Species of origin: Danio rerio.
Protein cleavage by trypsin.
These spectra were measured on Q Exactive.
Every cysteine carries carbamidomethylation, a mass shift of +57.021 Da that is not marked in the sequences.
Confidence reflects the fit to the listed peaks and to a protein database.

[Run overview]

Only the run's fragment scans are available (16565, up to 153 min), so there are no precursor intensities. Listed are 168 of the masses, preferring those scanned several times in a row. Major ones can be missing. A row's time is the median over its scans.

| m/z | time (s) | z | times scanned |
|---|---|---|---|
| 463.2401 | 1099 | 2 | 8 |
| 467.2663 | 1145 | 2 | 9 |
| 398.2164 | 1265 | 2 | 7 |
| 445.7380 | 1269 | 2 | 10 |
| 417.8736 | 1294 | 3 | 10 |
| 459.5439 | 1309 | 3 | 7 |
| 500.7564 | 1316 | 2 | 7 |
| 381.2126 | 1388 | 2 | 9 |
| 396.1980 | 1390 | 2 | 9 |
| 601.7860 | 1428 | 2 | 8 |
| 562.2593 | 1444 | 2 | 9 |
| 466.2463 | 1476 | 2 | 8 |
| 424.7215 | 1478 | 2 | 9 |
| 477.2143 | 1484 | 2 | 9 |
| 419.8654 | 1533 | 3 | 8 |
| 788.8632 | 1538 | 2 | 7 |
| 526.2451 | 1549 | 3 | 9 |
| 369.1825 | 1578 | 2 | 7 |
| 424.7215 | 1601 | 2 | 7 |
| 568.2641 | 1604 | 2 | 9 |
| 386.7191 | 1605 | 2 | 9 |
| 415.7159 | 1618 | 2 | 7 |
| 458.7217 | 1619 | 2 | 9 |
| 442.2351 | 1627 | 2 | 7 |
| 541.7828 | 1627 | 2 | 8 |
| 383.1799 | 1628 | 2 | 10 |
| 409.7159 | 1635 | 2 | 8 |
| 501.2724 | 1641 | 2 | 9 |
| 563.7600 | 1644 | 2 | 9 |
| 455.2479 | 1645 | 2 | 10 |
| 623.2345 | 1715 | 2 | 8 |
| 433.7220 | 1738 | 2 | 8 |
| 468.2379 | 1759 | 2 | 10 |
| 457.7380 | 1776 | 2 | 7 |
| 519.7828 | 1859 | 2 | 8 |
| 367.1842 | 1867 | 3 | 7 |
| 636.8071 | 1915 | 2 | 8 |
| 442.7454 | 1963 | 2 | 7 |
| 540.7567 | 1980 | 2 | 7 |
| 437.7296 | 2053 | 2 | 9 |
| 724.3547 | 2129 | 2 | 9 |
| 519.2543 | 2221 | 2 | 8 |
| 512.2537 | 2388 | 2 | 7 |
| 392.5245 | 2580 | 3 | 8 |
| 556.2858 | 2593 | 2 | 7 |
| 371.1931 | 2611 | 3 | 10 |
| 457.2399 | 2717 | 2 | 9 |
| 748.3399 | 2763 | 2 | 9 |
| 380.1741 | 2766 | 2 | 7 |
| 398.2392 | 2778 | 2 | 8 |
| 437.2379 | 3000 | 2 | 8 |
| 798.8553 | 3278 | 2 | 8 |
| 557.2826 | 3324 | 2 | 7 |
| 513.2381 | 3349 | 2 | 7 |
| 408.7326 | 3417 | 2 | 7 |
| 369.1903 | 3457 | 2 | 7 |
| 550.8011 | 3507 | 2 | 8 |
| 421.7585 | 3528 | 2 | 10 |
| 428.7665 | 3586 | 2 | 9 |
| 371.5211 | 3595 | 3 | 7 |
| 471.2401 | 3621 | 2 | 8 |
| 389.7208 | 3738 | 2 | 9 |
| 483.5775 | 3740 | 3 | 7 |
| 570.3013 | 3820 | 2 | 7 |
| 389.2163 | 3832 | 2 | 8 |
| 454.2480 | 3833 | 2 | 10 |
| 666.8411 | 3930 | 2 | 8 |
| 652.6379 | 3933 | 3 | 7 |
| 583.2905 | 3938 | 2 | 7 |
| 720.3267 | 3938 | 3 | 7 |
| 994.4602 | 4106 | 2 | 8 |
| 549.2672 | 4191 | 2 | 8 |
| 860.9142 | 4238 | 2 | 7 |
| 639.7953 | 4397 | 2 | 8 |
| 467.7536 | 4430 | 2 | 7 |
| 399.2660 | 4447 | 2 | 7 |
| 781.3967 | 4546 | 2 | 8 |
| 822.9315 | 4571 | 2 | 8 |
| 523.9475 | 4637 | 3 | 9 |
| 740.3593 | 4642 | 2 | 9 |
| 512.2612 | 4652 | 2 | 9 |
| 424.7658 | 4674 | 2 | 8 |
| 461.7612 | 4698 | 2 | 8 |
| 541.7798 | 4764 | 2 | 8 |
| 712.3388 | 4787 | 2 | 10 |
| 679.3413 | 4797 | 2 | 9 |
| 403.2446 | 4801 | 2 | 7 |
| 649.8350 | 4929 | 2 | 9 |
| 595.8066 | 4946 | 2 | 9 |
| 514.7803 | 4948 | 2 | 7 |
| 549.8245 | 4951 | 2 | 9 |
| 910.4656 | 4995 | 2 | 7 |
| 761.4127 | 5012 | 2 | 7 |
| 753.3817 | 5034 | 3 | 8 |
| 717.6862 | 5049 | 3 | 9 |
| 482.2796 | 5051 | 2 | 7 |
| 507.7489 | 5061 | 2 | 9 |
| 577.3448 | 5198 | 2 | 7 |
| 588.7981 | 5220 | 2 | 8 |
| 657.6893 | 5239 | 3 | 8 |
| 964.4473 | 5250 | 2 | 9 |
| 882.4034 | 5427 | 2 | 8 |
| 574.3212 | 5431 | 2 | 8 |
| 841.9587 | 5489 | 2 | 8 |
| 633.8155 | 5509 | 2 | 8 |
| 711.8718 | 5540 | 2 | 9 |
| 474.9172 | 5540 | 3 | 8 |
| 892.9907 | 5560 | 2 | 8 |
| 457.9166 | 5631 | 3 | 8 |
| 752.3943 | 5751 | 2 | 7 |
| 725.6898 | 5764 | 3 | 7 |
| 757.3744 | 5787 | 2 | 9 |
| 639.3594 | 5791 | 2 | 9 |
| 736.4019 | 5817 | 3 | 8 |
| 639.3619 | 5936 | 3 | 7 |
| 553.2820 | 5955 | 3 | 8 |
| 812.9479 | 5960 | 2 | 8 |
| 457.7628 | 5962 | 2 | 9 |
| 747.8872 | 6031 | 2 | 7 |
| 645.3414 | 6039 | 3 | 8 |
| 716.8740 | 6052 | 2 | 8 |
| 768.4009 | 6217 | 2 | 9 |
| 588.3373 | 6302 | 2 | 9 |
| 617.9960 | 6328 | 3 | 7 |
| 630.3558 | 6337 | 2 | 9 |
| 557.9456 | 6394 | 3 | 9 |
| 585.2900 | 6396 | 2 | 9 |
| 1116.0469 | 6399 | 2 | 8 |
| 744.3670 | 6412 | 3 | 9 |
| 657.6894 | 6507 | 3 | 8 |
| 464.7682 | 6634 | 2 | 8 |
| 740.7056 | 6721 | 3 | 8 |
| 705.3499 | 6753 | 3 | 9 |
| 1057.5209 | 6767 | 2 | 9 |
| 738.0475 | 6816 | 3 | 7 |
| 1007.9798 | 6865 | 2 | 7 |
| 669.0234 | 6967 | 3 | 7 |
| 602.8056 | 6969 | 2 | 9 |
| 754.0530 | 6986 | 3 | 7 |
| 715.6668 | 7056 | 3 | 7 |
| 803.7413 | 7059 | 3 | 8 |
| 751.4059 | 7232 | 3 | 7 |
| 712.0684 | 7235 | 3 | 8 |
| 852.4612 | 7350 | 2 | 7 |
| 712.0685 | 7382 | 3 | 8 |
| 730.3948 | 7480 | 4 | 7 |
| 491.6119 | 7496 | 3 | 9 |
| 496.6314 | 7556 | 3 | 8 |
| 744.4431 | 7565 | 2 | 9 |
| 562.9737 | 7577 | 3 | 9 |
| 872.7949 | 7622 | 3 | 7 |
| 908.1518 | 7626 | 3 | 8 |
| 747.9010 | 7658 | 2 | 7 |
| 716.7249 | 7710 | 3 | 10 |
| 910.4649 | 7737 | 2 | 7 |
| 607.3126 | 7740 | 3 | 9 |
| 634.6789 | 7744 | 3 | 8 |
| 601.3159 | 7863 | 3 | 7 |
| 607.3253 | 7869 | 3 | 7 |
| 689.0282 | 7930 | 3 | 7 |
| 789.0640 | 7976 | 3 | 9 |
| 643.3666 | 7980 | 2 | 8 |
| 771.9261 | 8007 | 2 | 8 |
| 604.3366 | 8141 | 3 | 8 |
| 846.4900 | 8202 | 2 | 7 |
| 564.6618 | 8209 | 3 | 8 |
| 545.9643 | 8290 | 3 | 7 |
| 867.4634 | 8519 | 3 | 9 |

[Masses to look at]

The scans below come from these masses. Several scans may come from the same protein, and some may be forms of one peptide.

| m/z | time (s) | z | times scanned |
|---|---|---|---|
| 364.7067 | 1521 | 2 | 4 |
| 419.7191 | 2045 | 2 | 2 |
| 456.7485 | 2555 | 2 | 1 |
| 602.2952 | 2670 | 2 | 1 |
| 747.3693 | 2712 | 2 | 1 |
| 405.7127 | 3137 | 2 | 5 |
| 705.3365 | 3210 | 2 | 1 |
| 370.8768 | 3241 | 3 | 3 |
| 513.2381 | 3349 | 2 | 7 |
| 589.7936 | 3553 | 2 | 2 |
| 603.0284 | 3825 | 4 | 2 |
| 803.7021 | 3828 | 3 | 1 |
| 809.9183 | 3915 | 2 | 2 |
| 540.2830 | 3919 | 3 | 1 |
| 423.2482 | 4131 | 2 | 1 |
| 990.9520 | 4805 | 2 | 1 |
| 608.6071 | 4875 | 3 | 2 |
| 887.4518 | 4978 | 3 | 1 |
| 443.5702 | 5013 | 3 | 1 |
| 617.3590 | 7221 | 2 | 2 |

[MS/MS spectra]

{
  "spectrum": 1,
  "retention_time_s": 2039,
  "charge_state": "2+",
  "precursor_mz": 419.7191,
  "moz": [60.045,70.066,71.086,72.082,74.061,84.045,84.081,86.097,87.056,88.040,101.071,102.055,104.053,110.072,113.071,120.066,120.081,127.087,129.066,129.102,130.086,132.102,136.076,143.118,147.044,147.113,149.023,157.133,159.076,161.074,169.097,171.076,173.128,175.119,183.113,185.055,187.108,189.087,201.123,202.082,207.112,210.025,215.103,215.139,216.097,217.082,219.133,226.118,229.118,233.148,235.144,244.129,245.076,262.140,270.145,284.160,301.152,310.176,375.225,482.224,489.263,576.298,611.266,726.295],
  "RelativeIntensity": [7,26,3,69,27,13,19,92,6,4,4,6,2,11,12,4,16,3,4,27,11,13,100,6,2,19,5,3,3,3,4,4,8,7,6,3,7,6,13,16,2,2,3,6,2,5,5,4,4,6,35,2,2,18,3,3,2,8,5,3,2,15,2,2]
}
Hits:
- YVSNIDK, 0.98
Protein: Ubiquitin carboxyl-terminal hydrolase (usp5, Q1MT86)
Identified fragments:
- immonium Y, 136.076
- immonium L/I, 86.097
- immonium V, 72.082
- a2, 235.144
- y1-H2O, 129.102
- y1, 147.113
- immonium K-NH3, 84.081
- y2, 262.140
- internal SN, 202.082
- y5, 576.298
- internal ID-CO, 201.123
- y1-NH3, 130.086
- internal VS, 187.108
- immonium S, 60.045
- immonium N, 87.056
- y3, 375.225
- internal ID, 229.118
- immonium D, 88.040
- internal VS-H2O, 169.097
- y2-H2O, 244.129
- internal VSN, 301.152
- y4, 489.263

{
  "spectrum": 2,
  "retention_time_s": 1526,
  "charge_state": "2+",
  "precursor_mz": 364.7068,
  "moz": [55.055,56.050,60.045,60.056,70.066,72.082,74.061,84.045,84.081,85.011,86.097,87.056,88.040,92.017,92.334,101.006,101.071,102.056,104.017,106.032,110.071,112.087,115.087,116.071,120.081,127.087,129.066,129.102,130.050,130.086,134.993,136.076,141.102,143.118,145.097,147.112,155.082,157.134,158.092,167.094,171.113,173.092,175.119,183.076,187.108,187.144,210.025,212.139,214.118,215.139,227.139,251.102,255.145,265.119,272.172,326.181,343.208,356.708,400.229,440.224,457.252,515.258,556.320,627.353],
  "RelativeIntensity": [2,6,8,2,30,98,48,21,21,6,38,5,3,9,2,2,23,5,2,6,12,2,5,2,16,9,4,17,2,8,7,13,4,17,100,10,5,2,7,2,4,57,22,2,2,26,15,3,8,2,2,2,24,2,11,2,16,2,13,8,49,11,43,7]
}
Hits:
- TAVNAPR, 0.99
Protein: Equilibrative nucleoside transporter 1a isoform X1 (slc29a1a, A0AC58H1C6)
Identified fragments:
- a2, 145.097
- immonium V, 72.082
- b2, 173.092
- y4, 457.252
- a1, 74.061
- y5, 556.320
- immonium P, 70.066
- y2-NH3, 255.145
- y1, 175.119
- internal AV-CO, 143.118
- y3, 343.208
- y2, 272.172
- y4-NH3, 440.224
- internal VN, 214.118
- y1-NH3, 158.092
- y6, 627.353
- immonium N, 87.056
- b2-H2O, 155.082
- internal AV, 171.113
- y3-NH3, 326.181
- immonium R-NH3, 112.087

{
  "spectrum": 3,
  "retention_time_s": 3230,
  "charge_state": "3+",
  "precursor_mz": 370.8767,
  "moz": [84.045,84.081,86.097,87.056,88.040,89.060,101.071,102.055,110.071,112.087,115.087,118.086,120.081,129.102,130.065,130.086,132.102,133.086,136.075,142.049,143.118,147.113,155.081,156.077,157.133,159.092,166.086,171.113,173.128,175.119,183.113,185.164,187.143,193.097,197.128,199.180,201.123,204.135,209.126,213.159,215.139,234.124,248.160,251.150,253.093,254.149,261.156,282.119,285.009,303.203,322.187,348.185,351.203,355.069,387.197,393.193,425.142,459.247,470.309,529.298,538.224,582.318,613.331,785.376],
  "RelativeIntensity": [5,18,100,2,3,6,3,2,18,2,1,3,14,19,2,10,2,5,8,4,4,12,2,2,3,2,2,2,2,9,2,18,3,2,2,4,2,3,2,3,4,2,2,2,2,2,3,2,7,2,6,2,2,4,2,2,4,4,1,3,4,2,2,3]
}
Hits:
- VILGDHDITK, 0.99
Protein: pancreatic elastase (cela1.4, Q4QRH5)
Identified fragments:
- immonium L/I, 86.097
- y1-H2O, 129.102
- immonium K-NH3, 84.081
- immonium H, 110.071
- a2, 185.164
- y1, 147.113
- y1-NH3, 130.086
- y4-NH3, 459.247
- internal LG-CO, 143.118
- internal GDHD, 425.142
- internal IT, 215.139
- y7, 785.376
- b2, 213.159
- internal IT-CO, 187.143
- immonium D, 88.040
- y2, 248.160
- internal DH, 253.093
- y7++, 393.193
- internal LG, 171.113
- internal IT-H2O, 197.128
- y5, 613.331

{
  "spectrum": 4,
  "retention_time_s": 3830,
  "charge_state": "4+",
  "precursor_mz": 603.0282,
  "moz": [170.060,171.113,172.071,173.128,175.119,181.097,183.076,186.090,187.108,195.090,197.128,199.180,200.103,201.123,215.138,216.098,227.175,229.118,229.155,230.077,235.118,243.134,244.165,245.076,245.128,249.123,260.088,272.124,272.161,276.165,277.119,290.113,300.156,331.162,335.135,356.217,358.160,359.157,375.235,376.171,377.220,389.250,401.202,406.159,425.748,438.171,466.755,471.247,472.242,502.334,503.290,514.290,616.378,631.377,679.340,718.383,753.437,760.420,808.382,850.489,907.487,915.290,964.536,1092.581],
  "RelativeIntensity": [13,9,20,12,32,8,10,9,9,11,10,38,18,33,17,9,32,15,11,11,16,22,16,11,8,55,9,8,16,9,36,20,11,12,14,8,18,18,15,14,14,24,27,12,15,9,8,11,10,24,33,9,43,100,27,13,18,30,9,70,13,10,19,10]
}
Hits:
- GNYCGHNEWQAQNPHIQSIR, 0.99
Protein: Gamma-crystallin N-B (crygnb, Q6DGY7)
Identified fragments:
- y7, 850.489
- y5, 616.378
- y4, 503.290
- y1, 175.119
- b2, 172.071
- y8, 964.536
- y6, 753.437
- y7++, 425.748
- y3, 375.235
- b3, 335.135
- y6++, 377.220
- y9, 1092.581
- internal GHNE, 438.171

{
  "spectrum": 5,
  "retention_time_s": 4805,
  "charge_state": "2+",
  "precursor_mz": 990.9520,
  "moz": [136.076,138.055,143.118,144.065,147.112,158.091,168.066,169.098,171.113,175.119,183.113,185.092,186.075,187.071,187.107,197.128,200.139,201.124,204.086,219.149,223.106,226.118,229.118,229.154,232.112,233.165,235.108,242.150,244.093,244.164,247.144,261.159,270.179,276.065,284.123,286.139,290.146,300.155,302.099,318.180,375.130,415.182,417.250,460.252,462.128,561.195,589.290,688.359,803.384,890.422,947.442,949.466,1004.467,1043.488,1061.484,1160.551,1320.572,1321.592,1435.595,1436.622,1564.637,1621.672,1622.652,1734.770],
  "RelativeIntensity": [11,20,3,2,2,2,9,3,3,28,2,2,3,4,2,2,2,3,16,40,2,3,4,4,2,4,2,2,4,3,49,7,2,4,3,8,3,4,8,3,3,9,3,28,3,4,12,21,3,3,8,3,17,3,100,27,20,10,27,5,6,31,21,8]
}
Hits:
- VFIGEDCVGGGSDVEGLDR, 0.99
Protein: Glrx protein (glrx, Q5XJ42)
Identified fragments:
- y11, 1061.484
- b2, 247.144
- a2, 219.149
- y16, 1621.672
- y1, 175.119
- y4, 460.252
- y14, 1435.595
- y12, 1160.551
- y6, 688.359
- y13, 1320.572
- y10, 1004.467
- y5, 589.290
- internal IGED, 415.182
- y17, 1734.770
- internal GED, 302.099
- internal VEG, 286.139
- y9, 947.442
- internal FI, 261.159
- y15, 1564.637
- internal FI-CO, 233.165
- internal VE, 229.118
- internal GE, 187.071
- internal IGE, 300.155
- internal DC, 276.065
- y7, 803.384
- y2, 290.146
- internal IG, 171.113
- internal GEDC, 462.128
- internal VE-CO, 201.124
- y11-H2O, 1043.488
- internal IG-CO, 143.118
- y8, 890.422
- internal FIG, 318.180
- b4, 417.250
- internal DCV, 375.130
- y1-NH3, 158.091

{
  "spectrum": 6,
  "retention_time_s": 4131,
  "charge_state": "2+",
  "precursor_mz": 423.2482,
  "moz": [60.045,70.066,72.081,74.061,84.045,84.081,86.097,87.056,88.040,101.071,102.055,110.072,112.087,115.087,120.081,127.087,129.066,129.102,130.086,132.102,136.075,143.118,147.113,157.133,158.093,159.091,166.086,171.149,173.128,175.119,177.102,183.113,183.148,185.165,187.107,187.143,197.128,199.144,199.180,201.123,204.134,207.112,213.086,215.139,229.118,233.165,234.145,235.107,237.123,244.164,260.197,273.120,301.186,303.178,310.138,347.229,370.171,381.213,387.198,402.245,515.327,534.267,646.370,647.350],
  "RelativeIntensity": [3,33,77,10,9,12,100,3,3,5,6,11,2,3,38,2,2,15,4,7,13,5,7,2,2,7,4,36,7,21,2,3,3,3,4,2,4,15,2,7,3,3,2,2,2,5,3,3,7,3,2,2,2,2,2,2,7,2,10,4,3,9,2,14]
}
Hits:
- VVLFPDR, 0.55
Protein: Ubiquitin carboxyl-terminal hydrolase (usp5, Q1MT86), if the peptide is right
Identified fragments:
- immonium L/I, 86.097
- immonium V, 72.081
- immonium F, 120.081
- a2, 171.149
- immonium P, 70.066
- y1, 175.119
- b2, 199.144
- y5, 647.350
- y3, 387.198
- y4, 534.267
- y3-NH3, 370.171
- immonium D, 88.040
- immonium R-NH3, 112.087
- y1-NH3, 158.093
- internal PD, 213.086
- y2-NH3, 273.120

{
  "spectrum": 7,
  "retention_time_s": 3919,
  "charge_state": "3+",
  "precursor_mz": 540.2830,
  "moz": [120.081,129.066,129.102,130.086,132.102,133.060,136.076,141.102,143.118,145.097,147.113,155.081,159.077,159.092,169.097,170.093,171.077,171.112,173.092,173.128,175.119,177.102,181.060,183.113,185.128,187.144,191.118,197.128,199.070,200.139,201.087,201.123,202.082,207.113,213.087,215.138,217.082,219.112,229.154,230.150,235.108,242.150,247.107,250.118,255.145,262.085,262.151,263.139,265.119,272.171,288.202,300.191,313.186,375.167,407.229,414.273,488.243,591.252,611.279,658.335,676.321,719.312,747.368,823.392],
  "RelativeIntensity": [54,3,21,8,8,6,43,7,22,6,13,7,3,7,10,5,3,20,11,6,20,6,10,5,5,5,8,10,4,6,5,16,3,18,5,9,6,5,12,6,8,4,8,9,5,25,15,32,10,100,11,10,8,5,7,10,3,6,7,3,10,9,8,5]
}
Hits:
- VAVTATDITASTTDPR, 0.90
Protein: Suppressor of tumorigenicity 14 protein homolog (st14, H9GXL1)
Identified fragments:
- y2, 272.171
- a2, 143.118
- b2, 171.112
- y1, 175.119
- y6, 676.321
- y7, 747.368
- y2-NH3, 255.145
- y4, 488.243
- b7, 658.335

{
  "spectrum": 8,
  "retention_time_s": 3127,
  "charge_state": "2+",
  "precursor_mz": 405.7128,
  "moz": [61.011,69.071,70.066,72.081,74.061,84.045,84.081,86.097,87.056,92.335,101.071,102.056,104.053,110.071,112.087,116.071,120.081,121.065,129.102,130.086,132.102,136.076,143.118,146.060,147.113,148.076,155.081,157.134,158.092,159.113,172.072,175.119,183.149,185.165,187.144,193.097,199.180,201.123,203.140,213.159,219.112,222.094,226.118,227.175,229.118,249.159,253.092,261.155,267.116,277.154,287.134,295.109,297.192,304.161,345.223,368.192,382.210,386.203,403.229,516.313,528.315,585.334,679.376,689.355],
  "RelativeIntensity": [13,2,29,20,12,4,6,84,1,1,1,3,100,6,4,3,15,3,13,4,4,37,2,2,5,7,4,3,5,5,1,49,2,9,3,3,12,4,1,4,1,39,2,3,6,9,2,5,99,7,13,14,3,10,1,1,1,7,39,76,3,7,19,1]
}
Hits: unidentified

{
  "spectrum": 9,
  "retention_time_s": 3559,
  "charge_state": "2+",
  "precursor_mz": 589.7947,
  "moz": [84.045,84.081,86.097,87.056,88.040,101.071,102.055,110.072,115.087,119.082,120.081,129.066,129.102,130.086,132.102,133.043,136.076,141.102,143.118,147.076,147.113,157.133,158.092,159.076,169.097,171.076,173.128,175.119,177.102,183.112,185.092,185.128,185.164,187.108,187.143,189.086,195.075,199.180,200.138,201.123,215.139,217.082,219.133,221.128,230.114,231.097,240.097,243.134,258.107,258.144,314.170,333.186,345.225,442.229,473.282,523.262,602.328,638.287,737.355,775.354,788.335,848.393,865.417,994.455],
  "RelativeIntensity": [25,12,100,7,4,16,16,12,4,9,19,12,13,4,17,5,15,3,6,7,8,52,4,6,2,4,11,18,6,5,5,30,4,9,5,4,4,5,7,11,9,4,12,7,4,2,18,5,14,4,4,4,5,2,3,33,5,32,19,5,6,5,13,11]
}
Hits:
- ALEQVDGGSFR, 0.99
Protein: Oxygen-dependent coproporphyrinogen-III oxidase, mitochondrial (cpox, Q05AK3)
Identified fragments:
- immonium L/I, 86.097
- a2, 157.133
- y5, 523.262
- y6, 638.287
- b2, 185.128
- immonium E-H2O, 84.045
- y7, 737.355
- immonium F, 120.081
- internal EQ-H2O, 240.097
- y1, 175.119
- immonium Q, 101.071
- immonium E, 102.055
- internal EQ, 258.107
- y8, 865.417
- y9, 994.455
- internal LE-CO, 215.139
- y8-NH3, 848.393
- internal LE, 243.134
- y1-NH3, 158.092
- internal EQ-CO, 230.114
- immonium D, 88.040
- b3, 314.170
- b4, 442.229

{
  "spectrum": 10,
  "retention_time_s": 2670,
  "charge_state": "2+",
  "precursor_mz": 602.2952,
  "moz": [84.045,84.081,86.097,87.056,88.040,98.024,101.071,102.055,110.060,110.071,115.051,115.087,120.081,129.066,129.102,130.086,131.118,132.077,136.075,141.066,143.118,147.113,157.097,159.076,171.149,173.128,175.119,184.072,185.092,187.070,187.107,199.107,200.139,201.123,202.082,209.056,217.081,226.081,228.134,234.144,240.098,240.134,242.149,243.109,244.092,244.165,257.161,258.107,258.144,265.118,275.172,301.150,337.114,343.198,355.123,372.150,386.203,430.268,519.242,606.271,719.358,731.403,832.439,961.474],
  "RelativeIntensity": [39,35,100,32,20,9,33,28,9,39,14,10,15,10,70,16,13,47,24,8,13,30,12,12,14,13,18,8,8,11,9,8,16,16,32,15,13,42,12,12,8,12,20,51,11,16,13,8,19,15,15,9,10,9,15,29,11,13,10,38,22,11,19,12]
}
Hits:
- NQELISDEQK, 0.99
Protein: Sodium channel subunit beta-2 (scn2b, Q06W28)
Identified fragments:
- immonium L/I, 86.097
- y1-H2O, 129.102
- b2, 243.109
- b2-NH3, 226.081
- immonium E-H2O, 84.045
- y5, 606.271
- immonium K-NH3, 84.081
- immonium Q, 101.071
- a1, 87.056
- y1, 147.113
- b3, 372.150
- immonium E, 102.055
- y6, 719.358
- immonium D, 88.040
- y7, 832.439
- y2-NH3, 258.144
- y1-NH3, 130.086
- b3-NH3, 355.123
- y2, 275.172
- y2-H2O, 257.161
- y8, 961.474
- y3-H2O, 386.203
- y4, 519.242

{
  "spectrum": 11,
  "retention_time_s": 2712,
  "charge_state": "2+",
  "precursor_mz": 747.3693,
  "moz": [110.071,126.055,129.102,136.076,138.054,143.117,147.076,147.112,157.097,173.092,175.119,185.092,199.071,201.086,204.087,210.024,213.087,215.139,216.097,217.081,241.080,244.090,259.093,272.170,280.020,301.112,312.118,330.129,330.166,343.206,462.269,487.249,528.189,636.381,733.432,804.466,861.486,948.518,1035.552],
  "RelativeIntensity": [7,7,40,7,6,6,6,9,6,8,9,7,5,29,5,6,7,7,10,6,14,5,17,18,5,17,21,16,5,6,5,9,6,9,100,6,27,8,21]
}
Hits:
- EEAESSGAPPPVAPR, 0.90
Protein: Ubiquitin carboxyl-terminal hydrolase (usp5, Q1MT86)
Identified fragments:
- y7, 733.432
- internal EA, 201.086
- y9, 861.486
- y11, 1035.552
- b3-H2O, 312.118
- y2, 272.170
- b2, 259.093
- b3, 330.129
- b2-H2O, 241.080
- internal SGA, 216.097
- y1, 175.119
- y6, 636.381
- y10, 948.518
- internal EA-CO, 173.092
- b5-H2O, 528.189
- y8, 804.466
- y3, 343.206
- internal ES, 217.081
- internal PPPVA, 462.269
- internal ES-H2O, 199.071

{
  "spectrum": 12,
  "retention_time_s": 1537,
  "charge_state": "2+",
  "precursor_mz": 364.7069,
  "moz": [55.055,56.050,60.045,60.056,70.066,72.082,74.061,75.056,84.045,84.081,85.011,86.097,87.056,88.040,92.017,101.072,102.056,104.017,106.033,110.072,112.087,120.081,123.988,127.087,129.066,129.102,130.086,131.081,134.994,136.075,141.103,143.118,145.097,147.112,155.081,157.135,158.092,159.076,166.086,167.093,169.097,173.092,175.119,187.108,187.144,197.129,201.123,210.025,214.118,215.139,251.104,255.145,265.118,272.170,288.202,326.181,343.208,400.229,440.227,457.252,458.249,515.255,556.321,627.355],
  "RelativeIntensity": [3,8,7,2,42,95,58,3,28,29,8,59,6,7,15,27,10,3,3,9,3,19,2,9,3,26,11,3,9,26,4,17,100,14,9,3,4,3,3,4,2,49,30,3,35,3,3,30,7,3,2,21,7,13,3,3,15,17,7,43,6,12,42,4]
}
Same precursor as scan 2 and at about the same time. The peaks in common include that scan's b2, y1, y2, y3, y4, y5 and y6.
Hits:
- TAVNAPR, 0.99
Protein: Equilibrative nucleoside transporter 1a isoform X1 (slc29a1a, A0AC58H1C6)
Identified fragments:
- a2, 145.097
- immonium V, 72.082
- a1, 74.061
- b2, 173.092
- y4, 457.252
- y5, 556.321
- immonium P, 70.066
- y1, 175.119
- y2-NH3, 255.145
- y3, 343.208
- y2, 272.170
- b2-H2O, 155.081
- y4-NH3, 440.227
- internal VN, 214.118
- immonium N, 87.056
- y1-NH3, 158.092
- internal AP-CO, 141.103
- y6, 627.355
- immonium R-NH3, 112.087
- y3-NH3, 326.181
- internal AP, 169.097

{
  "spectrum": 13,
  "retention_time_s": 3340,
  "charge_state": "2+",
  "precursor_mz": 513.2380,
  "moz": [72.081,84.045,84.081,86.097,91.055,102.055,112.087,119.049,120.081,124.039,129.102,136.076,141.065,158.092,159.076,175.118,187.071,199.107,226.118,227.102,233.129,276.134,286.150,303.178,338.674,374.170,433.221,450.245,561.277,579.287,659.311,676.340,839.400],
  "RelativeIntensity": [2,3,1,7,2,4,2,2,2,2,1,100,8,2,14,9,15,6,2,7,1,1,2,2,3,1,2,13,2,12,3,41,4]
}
Hits:
- GEYPEFQR, 0.99
Protein: Gamma-crystallin N-B (crygnb, Q6DGY7)
Identified fragments:
- immonium Y, 136.076
- y5, 676.340
- b2, 187.071
- a2, 159.076
- y3, 450.245
- y4, 579.287
- y1, 175.118
- internal PE, 227.102
- internal PE-CO, 199.107
- y6, 839.400
- immonium E, 102.055
- y5-NH3, 659.311
- y5++, 338.674
- immonium E-H2O, 84.045
- immonium F, 120.081
- y2, 303.178
- y3-NH3, 433.221
- y2-NH3, 286.150
- y4-H2O, 561.277
- y1-NH3, 158.092
- immonium R-NH3, 112.087
- internal PEF, 374.170
- internal FQ, 276.134

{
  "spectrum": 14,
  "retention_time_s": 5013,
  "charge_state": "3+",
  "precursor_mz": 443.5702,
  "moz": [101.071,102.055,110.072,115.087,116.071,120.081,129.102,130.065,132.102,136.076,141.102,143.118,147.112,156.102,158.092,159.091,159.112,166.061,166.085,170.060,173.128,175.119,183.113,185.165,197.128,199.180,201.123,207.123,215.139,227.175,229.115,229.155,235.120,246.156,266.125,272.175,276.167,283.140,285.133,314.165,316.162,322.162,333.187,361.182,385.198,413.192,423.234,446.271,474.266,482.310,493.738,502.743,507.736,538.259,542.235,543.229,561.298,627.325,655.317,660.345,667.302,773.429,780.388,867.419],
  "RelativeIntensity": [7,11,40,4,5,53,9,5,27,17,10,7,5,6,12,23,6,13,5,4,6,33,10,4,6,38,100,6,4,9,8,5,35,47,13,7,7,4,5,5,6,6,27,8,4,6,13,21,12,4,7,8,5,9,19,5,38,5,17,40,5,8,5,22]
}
Hits:
- AGHFELIDISAR, 0.99
Protein: Glrx protein (glrx, Q5XJ42)
Identified fragments:
- immonium F, 120.081
- y2, 246.156
- immonium H, 110.072
- y5, 561.298
- y1, 175.119
- y3, 333.187
- y4, 446.271
- b5, 542.235
- b6, 655.317
- b3, 266.125
- y1-NH3, 158.092
- immonium E, 102.055
- a2, 101.071
- b4, 413.192
- y3-NH3, 316.162
- a6, 627.325
- a4, 385.198
Likely co-fragmented peptide: DLPHSLEDFTR (3+, m/z 443.89): y2 276.167, y3 423.234, y4 538.259, y5 667.302, y6 780.388, y7 867.419

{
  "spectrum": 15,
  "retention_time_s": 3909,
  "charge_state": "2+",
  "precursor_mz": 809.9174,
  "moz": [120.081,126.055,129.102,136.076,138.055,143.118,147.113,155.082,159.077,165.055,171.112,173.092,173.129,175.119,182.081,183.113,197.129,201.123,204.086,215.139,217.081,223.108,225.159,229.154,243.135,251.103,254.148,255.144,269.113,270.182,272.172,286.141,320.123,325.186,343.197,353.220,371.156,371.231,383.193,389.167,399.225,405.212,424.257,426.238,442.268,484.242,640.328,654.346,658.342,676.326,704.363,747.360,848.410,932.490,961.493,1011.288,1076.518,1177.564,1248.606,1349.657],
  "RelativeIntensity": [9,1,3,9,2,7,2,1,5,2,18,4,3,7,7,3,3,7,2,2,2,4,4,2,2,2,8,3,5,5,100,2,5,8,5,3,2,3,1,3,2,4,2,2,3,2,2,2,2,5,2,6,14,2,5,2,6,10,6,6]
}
Same neutral mass as scan 7, in a different charge state and at about the same time. Shared peaks include scan 7's b2, b7, y1, y2, y6 and y7.
Hits:
- VAVTATDITASTTDPR, 0.99
Protein: Suppressor of tumorigenicity 14 protein homolog (st14, H9GXL1)
Identified fragments:
- y2, 272.172
- b2, 171.112
- y8, 848.410
- y11, 1177.564
- a2, 143.118
- internal VT, 201.123
- y1, 175.119
- y12, 1248.606
- y10, 1076.518
- y7, 747.360
- y13, 1349.657
- y9, 961.493
- internal AS, 159.077
- internal AVTA, 343.197
- b3, 270.182
- y6, 676.326
- internal TA, 173.092
- b4, 371.231
- y2-NH3, 255.144
- internal TATD, 389.167
- internal VT-H2O, 183.113
- internal VT-CO, 173.129
- internal IT-H2O, 197.129
- b5, 442.268
- b4-H2O, 353.220
- b7, 658.342
- internal IT, 215.139
- b5-H2O, 424.257
- b7-H2O, 640.328
- internal TD, 217.081
- internal TA-H2O, 155.082

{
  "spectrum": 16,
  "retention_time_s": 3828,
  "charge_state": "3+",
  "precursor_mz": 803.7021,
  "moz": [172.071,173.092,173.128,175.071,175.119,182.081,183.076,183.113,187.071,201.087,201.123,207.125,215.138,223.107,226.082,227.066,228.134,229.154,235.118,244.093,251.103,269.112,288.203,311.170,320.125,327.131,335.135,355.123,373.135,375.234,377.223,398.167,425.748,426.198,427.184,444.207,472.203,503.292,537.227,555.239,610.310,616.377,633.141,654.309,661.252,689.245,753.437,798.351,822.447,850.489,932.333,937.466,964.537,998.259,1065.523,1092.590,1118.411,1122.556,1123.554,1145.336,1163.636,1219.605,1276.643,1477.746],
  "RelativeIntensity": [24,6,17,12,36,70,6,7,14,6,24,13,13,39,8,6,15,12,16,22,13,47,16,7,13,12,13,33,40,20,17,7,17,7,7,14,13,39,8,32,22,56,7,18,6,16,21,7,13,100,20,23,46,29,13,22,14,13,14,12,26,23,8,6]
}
Same neutral mass as scan 4, at another charge and at about the same time. Recurring here: that scan's y4, y5, y6, y6++, y7, y7++, y8 and y9.
Hits:
- GNYCGHNEWQAQNPHIQSIR, 0.99
Protein: Gamma-crystallin N-B (crygnb, Q6DGY7)
Identified fragments:
- y7, 850.489
- y5, 616.377
- y8, 964.537
- y4, 503.292
- y1, 175.119
- y10, 1163.636
- b2, 172.071
- y9, 1092.590
- y6, 753.437
- b8, 932.333
- y3, 375.234
- y7++, 425.748
- y6++, 377.223
- b6, 689.245
- y2, 288.203
- b9, 1118.411
- b3, 335.135
- a6, 661.252

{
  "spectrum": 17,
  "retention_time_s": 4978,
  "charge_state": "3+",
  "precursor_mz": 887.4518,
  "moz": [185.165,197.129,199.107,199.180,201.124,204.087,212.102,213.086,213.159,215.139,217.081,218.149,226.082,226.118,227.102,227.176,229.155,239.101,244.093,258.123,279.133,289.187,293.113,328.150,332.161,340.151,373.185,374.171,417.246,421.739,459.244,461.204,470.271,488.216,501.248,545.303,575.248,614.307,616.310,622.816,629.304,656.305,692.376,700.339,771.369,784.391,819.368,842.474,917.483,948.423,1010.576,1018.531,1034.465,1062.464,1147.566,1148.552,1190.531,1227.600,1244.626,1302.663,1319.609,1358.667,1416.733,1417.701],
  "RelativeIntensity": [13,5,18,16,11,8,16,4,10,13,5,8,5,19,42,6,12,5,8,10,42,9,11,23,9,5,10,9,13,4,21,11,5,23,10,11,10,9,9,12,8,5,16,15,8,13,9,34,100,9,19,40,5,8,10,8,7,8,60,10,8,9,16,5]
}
Hits:
- LLKPEFNPAYENPETPQFQQAAK, 0.99
Protein: Suppressor of tumorigenicity 14 protein homolog (st14, H9GXL1)
Identified fragments:
- y8, 917.483
- y11, 1244.626
- internal PE, 227.102
- y9, 1018.531
- b7, 842.474
- internal PEFN, 488.216
- internal PET, 328.150
- y8++, 459.244
- internal PQ, 226.118
- b9, 1010.576
- internal TP, 199.107
- a2, 199.180
- y6, 692.376
- internal NP, 212.102
- b12, 1416.733
- b12-NH3++, 700.339
- y4, 417.246
- y11++, 622.816
- y2-NH3, 201.124
- y5, 545.303
- internal PAYE, 461.204
- internal YE, 293.113
- b11, 1302.663
- y9-NH3++, 501.248
- internal PQF, 373.185
- y10, 1147.566
- internal PAYEN, 575.248
- internal PEF, 374.171
- y3, 289.187
- internal PAY, 332.161
- y12, 1358.667
- y11-NH3++, 614.307
- y11-NH3, 1227.600
- internal PQFQQ, 629.304
- internal EN, 244.093
- y2, 218.149
- b2, 227.176
- b8++, 470.271
- internal EN-H2O, 226.082
- internal PEFNPA, 656.305
- b7++, 421.739

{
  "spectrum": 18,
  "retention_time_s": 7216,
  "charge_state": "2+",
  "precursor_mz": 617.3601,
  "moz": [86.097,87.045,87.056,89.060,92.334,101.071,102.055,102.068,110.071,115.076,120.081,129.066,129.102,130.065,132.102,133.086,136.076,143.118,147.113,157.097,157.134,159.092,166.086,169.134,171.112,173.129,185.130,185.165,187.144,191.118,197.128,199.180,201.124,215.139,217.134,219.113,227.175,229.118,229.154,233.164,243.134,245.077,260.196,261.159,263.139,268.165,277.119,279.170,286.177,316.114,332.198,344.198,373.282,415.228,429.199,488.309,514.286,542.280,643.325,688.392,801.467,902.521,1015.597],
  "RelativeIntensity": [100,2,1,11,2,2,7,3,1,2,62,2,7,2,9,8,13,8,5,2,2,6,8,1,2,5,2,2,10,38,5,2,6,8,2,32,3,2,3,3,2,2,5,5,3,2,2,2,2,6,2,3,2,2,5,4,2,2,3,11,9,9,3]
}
Hits:
- AFLTLAEDILK, 0.99
Protein: small monomeric GTPase (rab10, Q6DGV5)
Identified fragments:
- immonium L/I, 86.097
- immonium F, 120.081
- a2, 191.118
- b2, 219.113
- y6, 688.392
- internal LT-CO, 187.144
- y8, 902.521
- y7, 801.467
- internal LT, 215.139
- y1-H2O, 129.102
- immonium E, 102.055
- internal DI-CO, 201.124
- internal AED, 316.114
- internal FL, 261.159
- internal LT-H2O, 197.128
- y1, 147.113
- internal LAED, 429.199
- y2, 260.196
- y4, 488.309
- y9, 1015.597
- internal FL-CO, 233.164
- internal IL, 227.175
- internal TLA, 286.177
- y3, 373.282
- b4-H2O, 415.228
- b3, 332.198
- internal IL-CO, 199.180
- internal DI, 229.118
- internal LA, 185.130
- internal ED, 245.077
- internal TLA-H2O, 268.165
- internal LA-CO, 157.134

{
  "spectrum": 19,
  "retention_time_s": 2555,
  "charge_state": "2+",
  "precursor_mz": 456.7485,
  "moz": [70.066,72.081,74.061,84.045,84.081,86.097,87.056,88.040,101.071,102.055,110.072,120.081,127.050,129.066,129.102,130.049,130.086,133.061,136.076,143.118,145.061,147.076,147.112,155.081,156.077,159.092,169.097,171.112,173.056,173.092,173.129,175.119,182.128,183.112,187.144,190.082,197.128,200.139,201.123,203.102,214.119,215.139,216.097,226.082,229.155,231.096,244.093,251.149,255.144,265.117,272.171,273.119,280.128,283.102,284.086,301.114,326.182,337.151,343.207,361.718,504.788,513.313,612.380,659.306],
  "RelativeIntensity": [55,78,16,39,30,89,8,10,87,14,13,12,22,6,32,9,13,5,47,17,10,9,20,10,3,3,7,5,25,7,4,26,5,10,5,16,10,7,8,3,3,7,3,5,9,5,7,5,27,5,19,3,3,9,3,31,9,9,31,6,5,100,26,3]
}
Hits:
- GDQVGIAPR, 0.99
Protein: Ubiquitin carboxyl-terminal hydrolase (usp5, Q1MT86)
Identified fragments:
- y5, 513.313
- immonium L/I, 86.097
- immonium Q, 101.071
- immonium V, 72.081
- immonium P, 70.066
- immonium Q-NH3, 84.045
- y3, 343.207
- b3, 301.114
- y2-NH3, 255.144
- y6, 612.380
- y1, 175.119
- b2, 173.056
- y2, 272.171
- internal GI-CO, 143.118
- immonium D, 88.040
- a2, 145.061
- y3-NH3, 326.182
- b3-H2O, 283.102
- internal AP, 169.097
- internal DQ, 244.093
- internal GI, 171.112
- a3, 273.119
- internal DQ-CO, 216.097
- b3-NH3, 284.086

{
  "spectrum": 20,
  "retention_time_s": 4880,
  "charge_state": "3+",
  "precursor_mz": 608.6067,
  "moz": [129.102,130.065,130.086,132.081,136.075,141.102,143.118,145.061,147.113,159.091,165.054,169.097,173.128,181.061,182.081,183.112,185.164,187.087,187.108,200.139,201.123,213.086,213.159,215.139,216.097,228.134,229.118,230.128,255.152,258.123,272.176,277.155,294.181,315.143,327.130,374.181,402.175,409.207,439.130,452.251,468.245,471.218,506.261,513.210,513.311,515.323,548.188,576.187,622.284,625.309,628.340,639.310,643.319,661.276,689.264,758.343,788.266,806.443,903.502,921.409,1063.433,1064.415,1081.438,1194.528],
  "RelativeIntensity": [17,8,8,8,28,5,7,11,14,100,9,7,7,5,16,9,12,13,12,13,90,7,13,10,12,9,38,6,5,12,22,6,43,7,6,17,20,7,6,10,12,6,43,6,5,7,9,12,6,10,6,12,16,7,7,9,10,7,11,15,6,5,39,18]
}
Hits:
- VESGAWICYDHPDFK, 0.99
Protein: Gamma-crystallin N-B (crygnb, Q6DGY7)
Identified fragments:
- immonium W, 159.091
- a2, 201.123
- y4, 506.261
- y2, 294.181
- y8, 1081.438
- b2, 229.118
- immonium Y, 136.075
- internal SGAW, 402.175
- y9, 1194.528
- y1-H2O, 129.102
- y5, 643.319
- y7, 921.409
- y1, 147.113
- internal SGA, 216.097
- internal CYDH, 576.187
- internal AW, 258.123
- internal SG, 145.061
- y5-H2O, 625.309
- y6, 758.343
- y1-NH3, 130.086
- internal PD, 213.086
- internal GAW, 315.143
- y3, 409.207
- y8-H2O, 1063.433
- internal YDHP, 513.210
- internal AW-CO, 230.128
- y2-NH3, 277.155
- internal CYD, 439.130
- y8-NH3, 1064.415

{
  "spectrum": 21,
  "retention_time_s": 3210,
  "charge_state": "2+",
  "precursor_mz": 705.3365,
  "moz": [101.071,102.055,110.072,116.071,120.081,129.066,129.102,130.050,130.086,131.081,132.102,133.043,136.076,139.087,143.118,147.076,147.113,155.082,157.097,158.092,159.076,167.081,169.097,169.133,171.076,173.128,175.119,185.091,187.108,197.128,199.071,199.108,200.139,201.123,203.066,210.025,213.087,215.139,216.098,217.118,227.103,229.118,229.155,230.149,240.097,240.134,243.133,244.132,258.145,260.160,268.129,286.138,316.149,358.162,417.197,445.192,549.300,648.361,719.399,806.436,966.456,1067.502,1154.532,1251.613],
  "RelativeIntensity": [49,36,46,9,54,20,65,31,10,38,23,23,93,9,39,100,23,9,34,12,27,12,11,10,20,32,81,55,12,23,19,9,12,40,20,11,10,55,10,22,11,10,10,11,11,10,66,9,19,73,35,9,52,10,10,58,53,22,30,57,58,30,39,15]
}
Hits:
- SAPSTCSAVSSSLR, 0.99
Protein: Ectonucleotide pyrophosphatase/phosphodiesterase 1 (enpp1, B0JZL7)
Identified fragments:
- y1, 175.119
- y9, 966.456
- y8, 806.436
- y5, 549.300
- y11, 1154.532
- a2, 131.081
- internal PST-H2O, 268.129
- y7, 719.399
- y10, 1067.502
- b2, 159.076
- immonium C(cam), 133.043
- y6, 648.361
- internal SAV, 258.145
- y12, 1251.613
- y1-NH3, 158.092
- internal SAV-H2O, 240.134
- internal PST, 286.138

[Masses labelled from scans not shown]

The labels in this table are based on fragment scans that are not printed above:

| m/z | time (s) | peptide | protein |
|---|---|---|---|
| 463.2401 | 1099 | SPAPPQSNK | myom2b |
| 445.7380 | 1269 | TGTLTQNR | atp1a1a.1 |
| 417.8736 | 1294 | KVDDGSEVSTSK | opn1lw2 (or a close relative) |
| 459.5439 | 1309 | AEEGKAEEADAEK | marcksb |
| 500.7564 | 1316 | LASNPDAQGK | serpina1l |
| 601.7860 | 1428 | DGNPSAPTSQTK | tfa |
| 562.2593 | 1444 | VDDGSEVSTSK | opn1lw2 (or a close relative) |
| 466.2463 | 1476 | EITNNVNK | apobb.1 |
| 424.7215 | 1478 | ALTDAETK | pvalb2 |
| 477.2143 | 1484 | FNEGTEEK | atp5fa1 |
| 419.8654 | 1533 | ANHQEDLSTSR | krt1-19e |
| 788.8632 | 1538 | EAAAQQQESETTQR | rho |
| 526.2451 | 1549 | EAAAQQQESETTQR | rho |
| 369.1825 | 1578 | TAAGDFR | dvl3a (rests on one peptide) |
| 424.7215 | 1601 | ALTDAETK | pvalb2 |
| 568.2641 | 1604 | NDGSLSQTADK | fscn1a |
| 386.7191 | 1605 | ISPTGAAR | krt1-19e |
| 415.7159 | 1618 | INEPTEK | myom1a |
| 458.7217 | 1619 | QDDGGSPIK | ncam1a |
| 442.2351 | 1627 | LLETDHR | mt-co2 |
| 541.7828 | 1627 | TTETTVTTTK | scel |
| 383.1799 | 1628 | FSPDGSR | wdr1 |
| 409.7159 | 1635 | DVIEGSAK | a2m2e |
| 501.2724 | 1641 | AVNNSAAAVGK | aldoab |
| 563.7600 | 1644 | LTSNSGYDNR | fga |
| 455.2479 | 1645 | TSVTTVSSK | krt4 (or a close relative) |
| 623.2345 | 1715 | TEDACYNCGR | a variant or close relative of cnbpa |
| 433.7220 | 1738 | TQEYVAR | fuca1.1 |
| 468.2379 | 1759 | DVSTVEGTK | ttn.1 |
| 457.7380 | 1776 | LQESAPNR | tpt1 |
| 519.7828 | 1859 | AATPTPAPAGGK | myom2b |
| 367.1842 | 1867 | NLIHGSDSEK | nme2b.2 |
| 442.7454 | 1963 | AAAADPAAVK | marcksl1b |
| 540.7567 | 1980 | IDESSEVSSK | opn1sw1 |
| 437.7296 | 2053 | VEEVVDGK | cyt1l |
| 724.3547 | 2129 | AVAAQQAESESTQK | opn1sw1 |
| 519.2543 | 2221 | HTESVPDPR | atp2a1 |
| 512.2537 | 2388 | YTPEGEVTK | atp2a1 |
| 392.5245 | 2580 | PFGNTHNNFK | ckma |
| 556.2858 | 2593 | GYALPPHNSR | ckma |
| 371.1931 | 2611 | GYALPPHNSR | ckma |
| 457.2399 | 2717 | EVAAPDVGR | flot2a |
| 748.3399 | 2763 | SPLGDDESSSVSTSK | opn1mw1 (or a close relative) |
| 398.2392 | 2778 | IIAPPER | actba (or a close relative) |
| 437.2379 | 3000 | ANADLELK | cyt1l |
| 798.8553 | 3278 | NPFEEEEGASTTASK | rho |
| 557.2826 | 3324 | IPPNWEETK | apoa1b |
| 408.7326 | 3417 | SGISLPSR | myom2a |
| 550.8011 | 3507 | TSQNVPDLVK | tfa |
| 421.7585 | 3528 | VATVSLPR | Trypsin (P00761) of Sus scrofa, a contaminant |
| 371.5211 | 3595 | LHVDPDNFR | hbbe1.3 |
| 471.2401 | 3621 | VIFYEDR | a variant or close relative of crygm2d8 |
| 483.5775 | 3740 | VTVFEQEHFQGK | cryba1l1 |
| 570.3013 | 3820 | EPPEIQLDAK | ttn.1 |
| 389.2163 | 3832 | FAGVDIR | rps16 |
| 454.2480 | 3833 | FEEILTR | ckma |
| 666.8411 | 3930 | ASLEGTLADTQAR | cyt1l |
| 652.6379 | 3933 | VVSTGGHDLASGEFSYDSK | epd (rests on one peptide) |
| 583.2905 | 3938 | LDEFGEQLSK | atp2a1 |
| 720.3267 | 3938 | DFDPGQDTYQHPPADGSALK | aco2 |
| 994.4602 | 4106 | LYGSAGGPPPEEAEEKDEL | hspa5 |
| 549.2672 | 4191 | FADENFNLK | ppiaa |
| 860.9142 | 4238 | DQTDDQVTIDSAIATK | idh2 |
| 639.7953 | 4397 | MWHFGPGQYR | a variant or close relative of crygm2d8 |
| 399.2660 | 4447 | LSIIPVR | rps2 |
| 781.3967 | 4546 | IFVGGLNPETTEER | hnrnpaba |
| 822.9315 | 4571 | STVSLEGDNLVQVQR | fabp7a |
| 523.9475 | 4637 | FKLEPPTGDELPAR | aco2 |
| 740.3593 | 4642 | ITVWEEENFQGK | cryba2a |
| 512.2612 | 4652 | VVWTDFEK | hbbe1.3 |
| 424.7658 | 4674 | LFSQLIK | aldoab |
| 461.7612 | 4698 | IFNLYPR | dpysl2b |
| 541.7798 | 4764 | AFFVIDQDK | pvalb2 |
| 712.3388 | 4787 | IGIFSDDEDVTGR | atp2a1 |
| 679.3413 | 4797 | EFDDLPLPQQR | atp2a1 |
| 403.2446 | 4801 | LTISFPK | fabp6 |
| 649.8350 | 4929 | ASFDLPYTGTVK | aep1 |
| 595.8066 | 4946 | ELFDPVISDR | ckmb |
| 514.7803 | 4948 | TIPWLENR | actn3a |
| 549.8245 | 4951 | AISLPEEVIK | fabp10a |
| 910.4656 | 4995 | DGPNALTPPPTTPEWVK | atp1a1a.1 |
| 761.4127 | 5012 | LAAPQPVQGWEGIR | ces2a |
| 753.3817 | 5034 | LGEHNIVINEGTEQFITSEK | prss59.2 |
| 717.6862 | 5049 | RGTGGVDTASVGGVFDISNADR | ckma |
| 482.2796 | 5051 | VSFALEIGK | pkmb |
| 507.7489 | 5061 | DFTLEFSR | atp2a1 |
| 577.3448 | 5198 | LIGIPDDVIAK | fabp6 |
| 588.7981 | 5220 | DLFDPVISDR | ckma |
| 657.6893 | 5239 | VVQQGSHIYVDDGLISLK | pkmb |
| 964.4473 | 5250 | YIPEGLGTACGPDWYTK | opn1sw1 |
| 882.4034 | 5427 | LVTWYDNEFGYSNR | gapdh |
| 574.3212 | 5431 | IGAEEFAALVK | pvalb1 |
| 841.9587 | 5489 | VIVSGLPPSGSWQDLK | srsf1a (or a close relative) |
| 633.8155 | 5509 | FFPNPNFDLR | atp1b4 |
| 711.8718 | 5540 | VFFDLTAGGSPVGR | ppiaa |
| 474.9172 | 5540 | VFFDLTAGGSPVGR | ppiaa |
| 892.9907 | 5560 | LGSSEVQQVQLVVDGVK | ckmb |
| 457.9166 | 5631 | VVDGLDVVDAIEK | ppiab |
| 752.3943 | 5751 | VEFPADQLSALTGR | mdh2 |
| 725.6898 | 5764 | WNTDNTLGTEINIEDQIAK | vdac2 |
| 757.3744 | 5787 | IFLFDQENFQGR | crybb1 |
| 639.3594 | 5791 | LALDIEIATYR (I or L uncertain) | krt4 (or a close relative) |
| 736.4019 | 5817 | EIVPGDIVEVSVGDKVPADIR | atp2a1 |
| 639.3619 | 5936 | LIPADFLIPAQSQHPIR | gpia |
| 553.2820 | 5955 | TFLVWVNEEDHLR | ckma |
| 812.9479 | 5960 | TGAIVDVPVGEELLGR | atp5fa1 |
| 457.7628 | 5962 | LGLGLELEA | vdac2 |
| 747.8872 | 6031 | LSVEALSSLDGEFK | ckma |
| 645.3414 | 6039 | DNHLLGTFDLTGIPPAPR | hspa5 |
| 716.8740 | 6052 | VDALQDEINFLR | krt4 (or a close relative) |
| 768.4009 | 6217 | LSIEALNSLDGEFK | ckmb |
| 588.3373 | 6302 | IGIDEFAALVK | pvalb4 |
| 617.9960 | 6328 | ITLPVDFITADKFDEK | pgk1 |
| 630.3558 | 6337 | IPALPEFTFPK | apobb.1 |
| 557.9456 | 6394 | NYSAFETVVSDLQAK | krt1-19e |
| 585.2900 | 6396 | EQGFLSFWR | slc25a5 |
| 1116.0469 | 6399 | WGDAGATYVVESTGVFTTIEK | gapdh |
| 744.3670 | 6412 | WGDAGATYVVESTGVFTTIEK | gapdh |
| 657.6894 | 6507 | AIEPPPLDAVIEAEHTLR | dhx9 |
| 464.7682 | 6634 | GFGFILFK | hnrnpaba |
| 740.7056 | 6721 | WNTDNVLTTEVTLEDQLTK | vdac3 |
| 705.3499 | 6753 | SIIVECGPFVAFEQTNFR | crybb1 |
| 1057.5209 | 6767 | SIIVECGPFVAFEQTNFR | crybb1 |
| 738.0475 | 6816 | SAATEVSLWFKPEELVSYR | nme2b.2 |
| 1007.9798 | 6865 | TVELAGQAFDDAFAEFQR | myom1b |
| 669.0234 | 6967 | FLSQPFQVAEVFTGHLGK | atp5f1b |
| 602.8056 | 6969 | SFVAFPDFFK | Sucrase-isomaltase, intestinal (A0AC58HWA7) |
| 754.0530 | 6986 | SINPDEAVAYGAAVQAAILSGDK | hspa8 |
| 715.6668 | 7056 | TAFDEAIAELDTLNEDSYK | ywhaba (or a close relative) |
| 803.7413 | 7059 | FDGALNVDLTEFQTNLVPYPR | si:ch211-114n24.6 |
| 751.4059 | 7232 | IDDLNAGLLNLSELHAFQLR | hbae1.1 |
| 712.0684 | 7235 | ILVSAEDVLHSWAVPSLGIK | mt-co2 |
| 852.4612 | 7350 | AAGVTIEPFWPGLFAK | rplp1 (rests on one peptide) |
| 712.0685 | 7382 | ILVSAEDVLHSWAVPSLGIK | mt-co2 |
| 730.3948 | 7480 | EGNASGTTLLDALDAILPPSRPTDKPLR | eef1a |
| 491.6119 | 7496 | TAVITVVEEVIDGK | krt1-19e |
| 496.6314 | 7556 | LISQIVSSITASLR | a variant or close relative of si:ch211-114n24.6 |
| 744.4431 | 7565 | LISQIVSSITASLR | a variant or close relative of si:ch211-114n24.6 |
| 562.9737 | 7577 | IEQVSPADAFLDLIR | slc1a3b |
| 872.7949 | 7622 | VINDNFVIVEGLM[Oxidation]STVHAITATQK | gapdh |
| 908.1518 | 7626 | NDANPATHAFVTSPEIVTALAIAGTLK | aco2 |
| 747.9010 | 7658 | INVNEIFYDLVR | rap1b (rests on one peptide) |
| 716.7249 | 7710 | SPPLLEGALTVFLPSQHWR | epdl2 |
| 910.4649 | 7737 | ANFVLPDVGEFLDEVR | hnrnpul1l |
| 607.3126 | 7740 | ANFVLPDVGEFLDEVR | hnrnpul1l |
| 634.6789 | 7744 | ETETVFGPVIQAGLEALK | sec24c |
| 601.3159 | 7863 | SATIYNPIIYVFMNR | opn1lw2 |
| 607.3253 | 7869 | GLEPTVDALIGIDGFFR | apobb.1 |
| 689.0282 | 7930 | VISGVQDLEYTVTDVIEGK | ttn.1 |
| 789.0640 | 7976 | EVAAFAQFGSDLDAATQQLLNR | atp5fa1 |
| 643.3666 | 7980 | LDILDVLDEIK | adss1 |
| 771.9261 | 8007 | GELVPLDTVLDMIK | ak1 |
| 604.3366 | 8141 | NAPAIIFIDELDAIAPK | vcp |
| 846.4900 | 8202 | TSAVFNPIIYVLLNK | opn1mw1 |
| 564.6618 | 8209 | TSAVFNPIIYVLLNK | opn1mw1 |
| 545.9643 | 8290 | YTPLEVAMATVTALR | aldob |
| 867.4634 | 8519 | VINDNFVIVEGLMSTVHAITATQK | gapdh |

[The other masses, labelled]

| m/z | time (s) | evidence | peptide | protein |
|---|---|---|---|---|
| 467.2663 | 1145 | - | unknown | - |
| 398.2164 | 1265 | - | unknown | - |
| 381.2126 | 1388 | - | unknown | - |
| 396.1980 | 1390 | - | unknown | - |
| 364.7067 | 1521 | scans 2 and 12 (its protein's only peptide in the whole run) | TAVNAPR | slc29a1a (rests on one peptide) |
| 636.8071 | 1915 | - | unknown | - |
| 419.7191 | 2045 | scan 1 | YVSNIDK | usp5 |
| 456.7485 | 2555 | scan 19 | GDQVGIAPR | usp5 |
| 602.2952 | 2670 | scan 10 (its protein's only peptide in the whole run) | NQELISDEQK | scn2b (rests on one peptide) |
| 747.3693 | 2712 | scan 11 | EEAESSGAPPPVAPR | usp5 |
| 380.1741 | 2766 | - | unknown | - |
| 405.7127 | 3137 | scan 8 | unknown | - |
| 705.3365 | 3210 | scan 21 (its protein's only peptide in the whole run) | SAPSTCSAVSSSLR | enpp1 (rests on one peptide) |
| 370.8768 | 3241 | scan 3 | VILGDHDITK | cela1.4 |
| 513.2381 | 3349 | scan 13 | GEYPEFQR | crygnb |
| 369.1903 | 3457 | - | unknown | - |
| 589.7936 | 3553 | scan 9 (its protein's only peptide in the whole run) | ALEQVDGGSFR | cpox (rests on one peptide) |
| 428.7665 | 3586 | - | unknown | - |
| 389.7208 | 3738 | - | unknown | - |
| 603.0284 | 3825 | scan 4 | GNYCGHNEWQAQNPHIQSIR | crygnb |
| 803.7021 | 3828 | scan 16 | GNYCGHNEWQAQNPHIQSIR | crygnb |
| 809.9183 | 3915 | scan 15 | VAVTATDITASTTDPR | st14 |
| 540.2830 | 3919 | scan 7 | VAVTATDITASTTDPR | st14 |
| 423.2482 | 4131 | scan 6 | VVLFPDR (uncertain) | usp5, if the peptide is right |
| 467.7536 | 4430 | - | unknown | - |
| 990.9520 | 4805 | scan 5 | VFIGEDCVGGGSDVEGLDR | glrx |
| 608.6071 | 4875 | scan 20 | VESGAWICYDHPDFK | crygnb |
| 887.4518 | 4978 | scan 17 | LLKPEFNPAYENPETPQFQQAAK | st14 |
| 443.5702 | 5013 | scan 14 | AGHFELIDISAR | glrx |
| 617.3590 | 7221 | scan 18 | AFLTLAEDILK | rab10 |

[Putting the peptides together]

- Scans 1, 11 and 19: 3 peptides of Ubiquitin carboxyl-terminal hydrolase (usp5, Q1MT86). These scans cover residues 352-358, 406-414 and 509-523 of its 853 residues. Scan 6 may belong here too.
- Scans 4, 13, 16 and 20: 3 peptides of Gamma-crystallin N-B (crygnb, Q6DGY7). These scans cover residues 44-58, 67-74 and 158-177 of its 183 residues.
- Scans 5 and 14: 2 peptides of Glrx protein (glrx, Q5XJ42). These scans cover residues 39-50 and 72-90 of its 105 residues.
- Scans 7, 15 and 17: 2 peptides of Suppressor of tumorigenicity 14 protein homolog (st14, H9GXL1). These scans cover residues 85-107 and 183-198 of its 841 residues.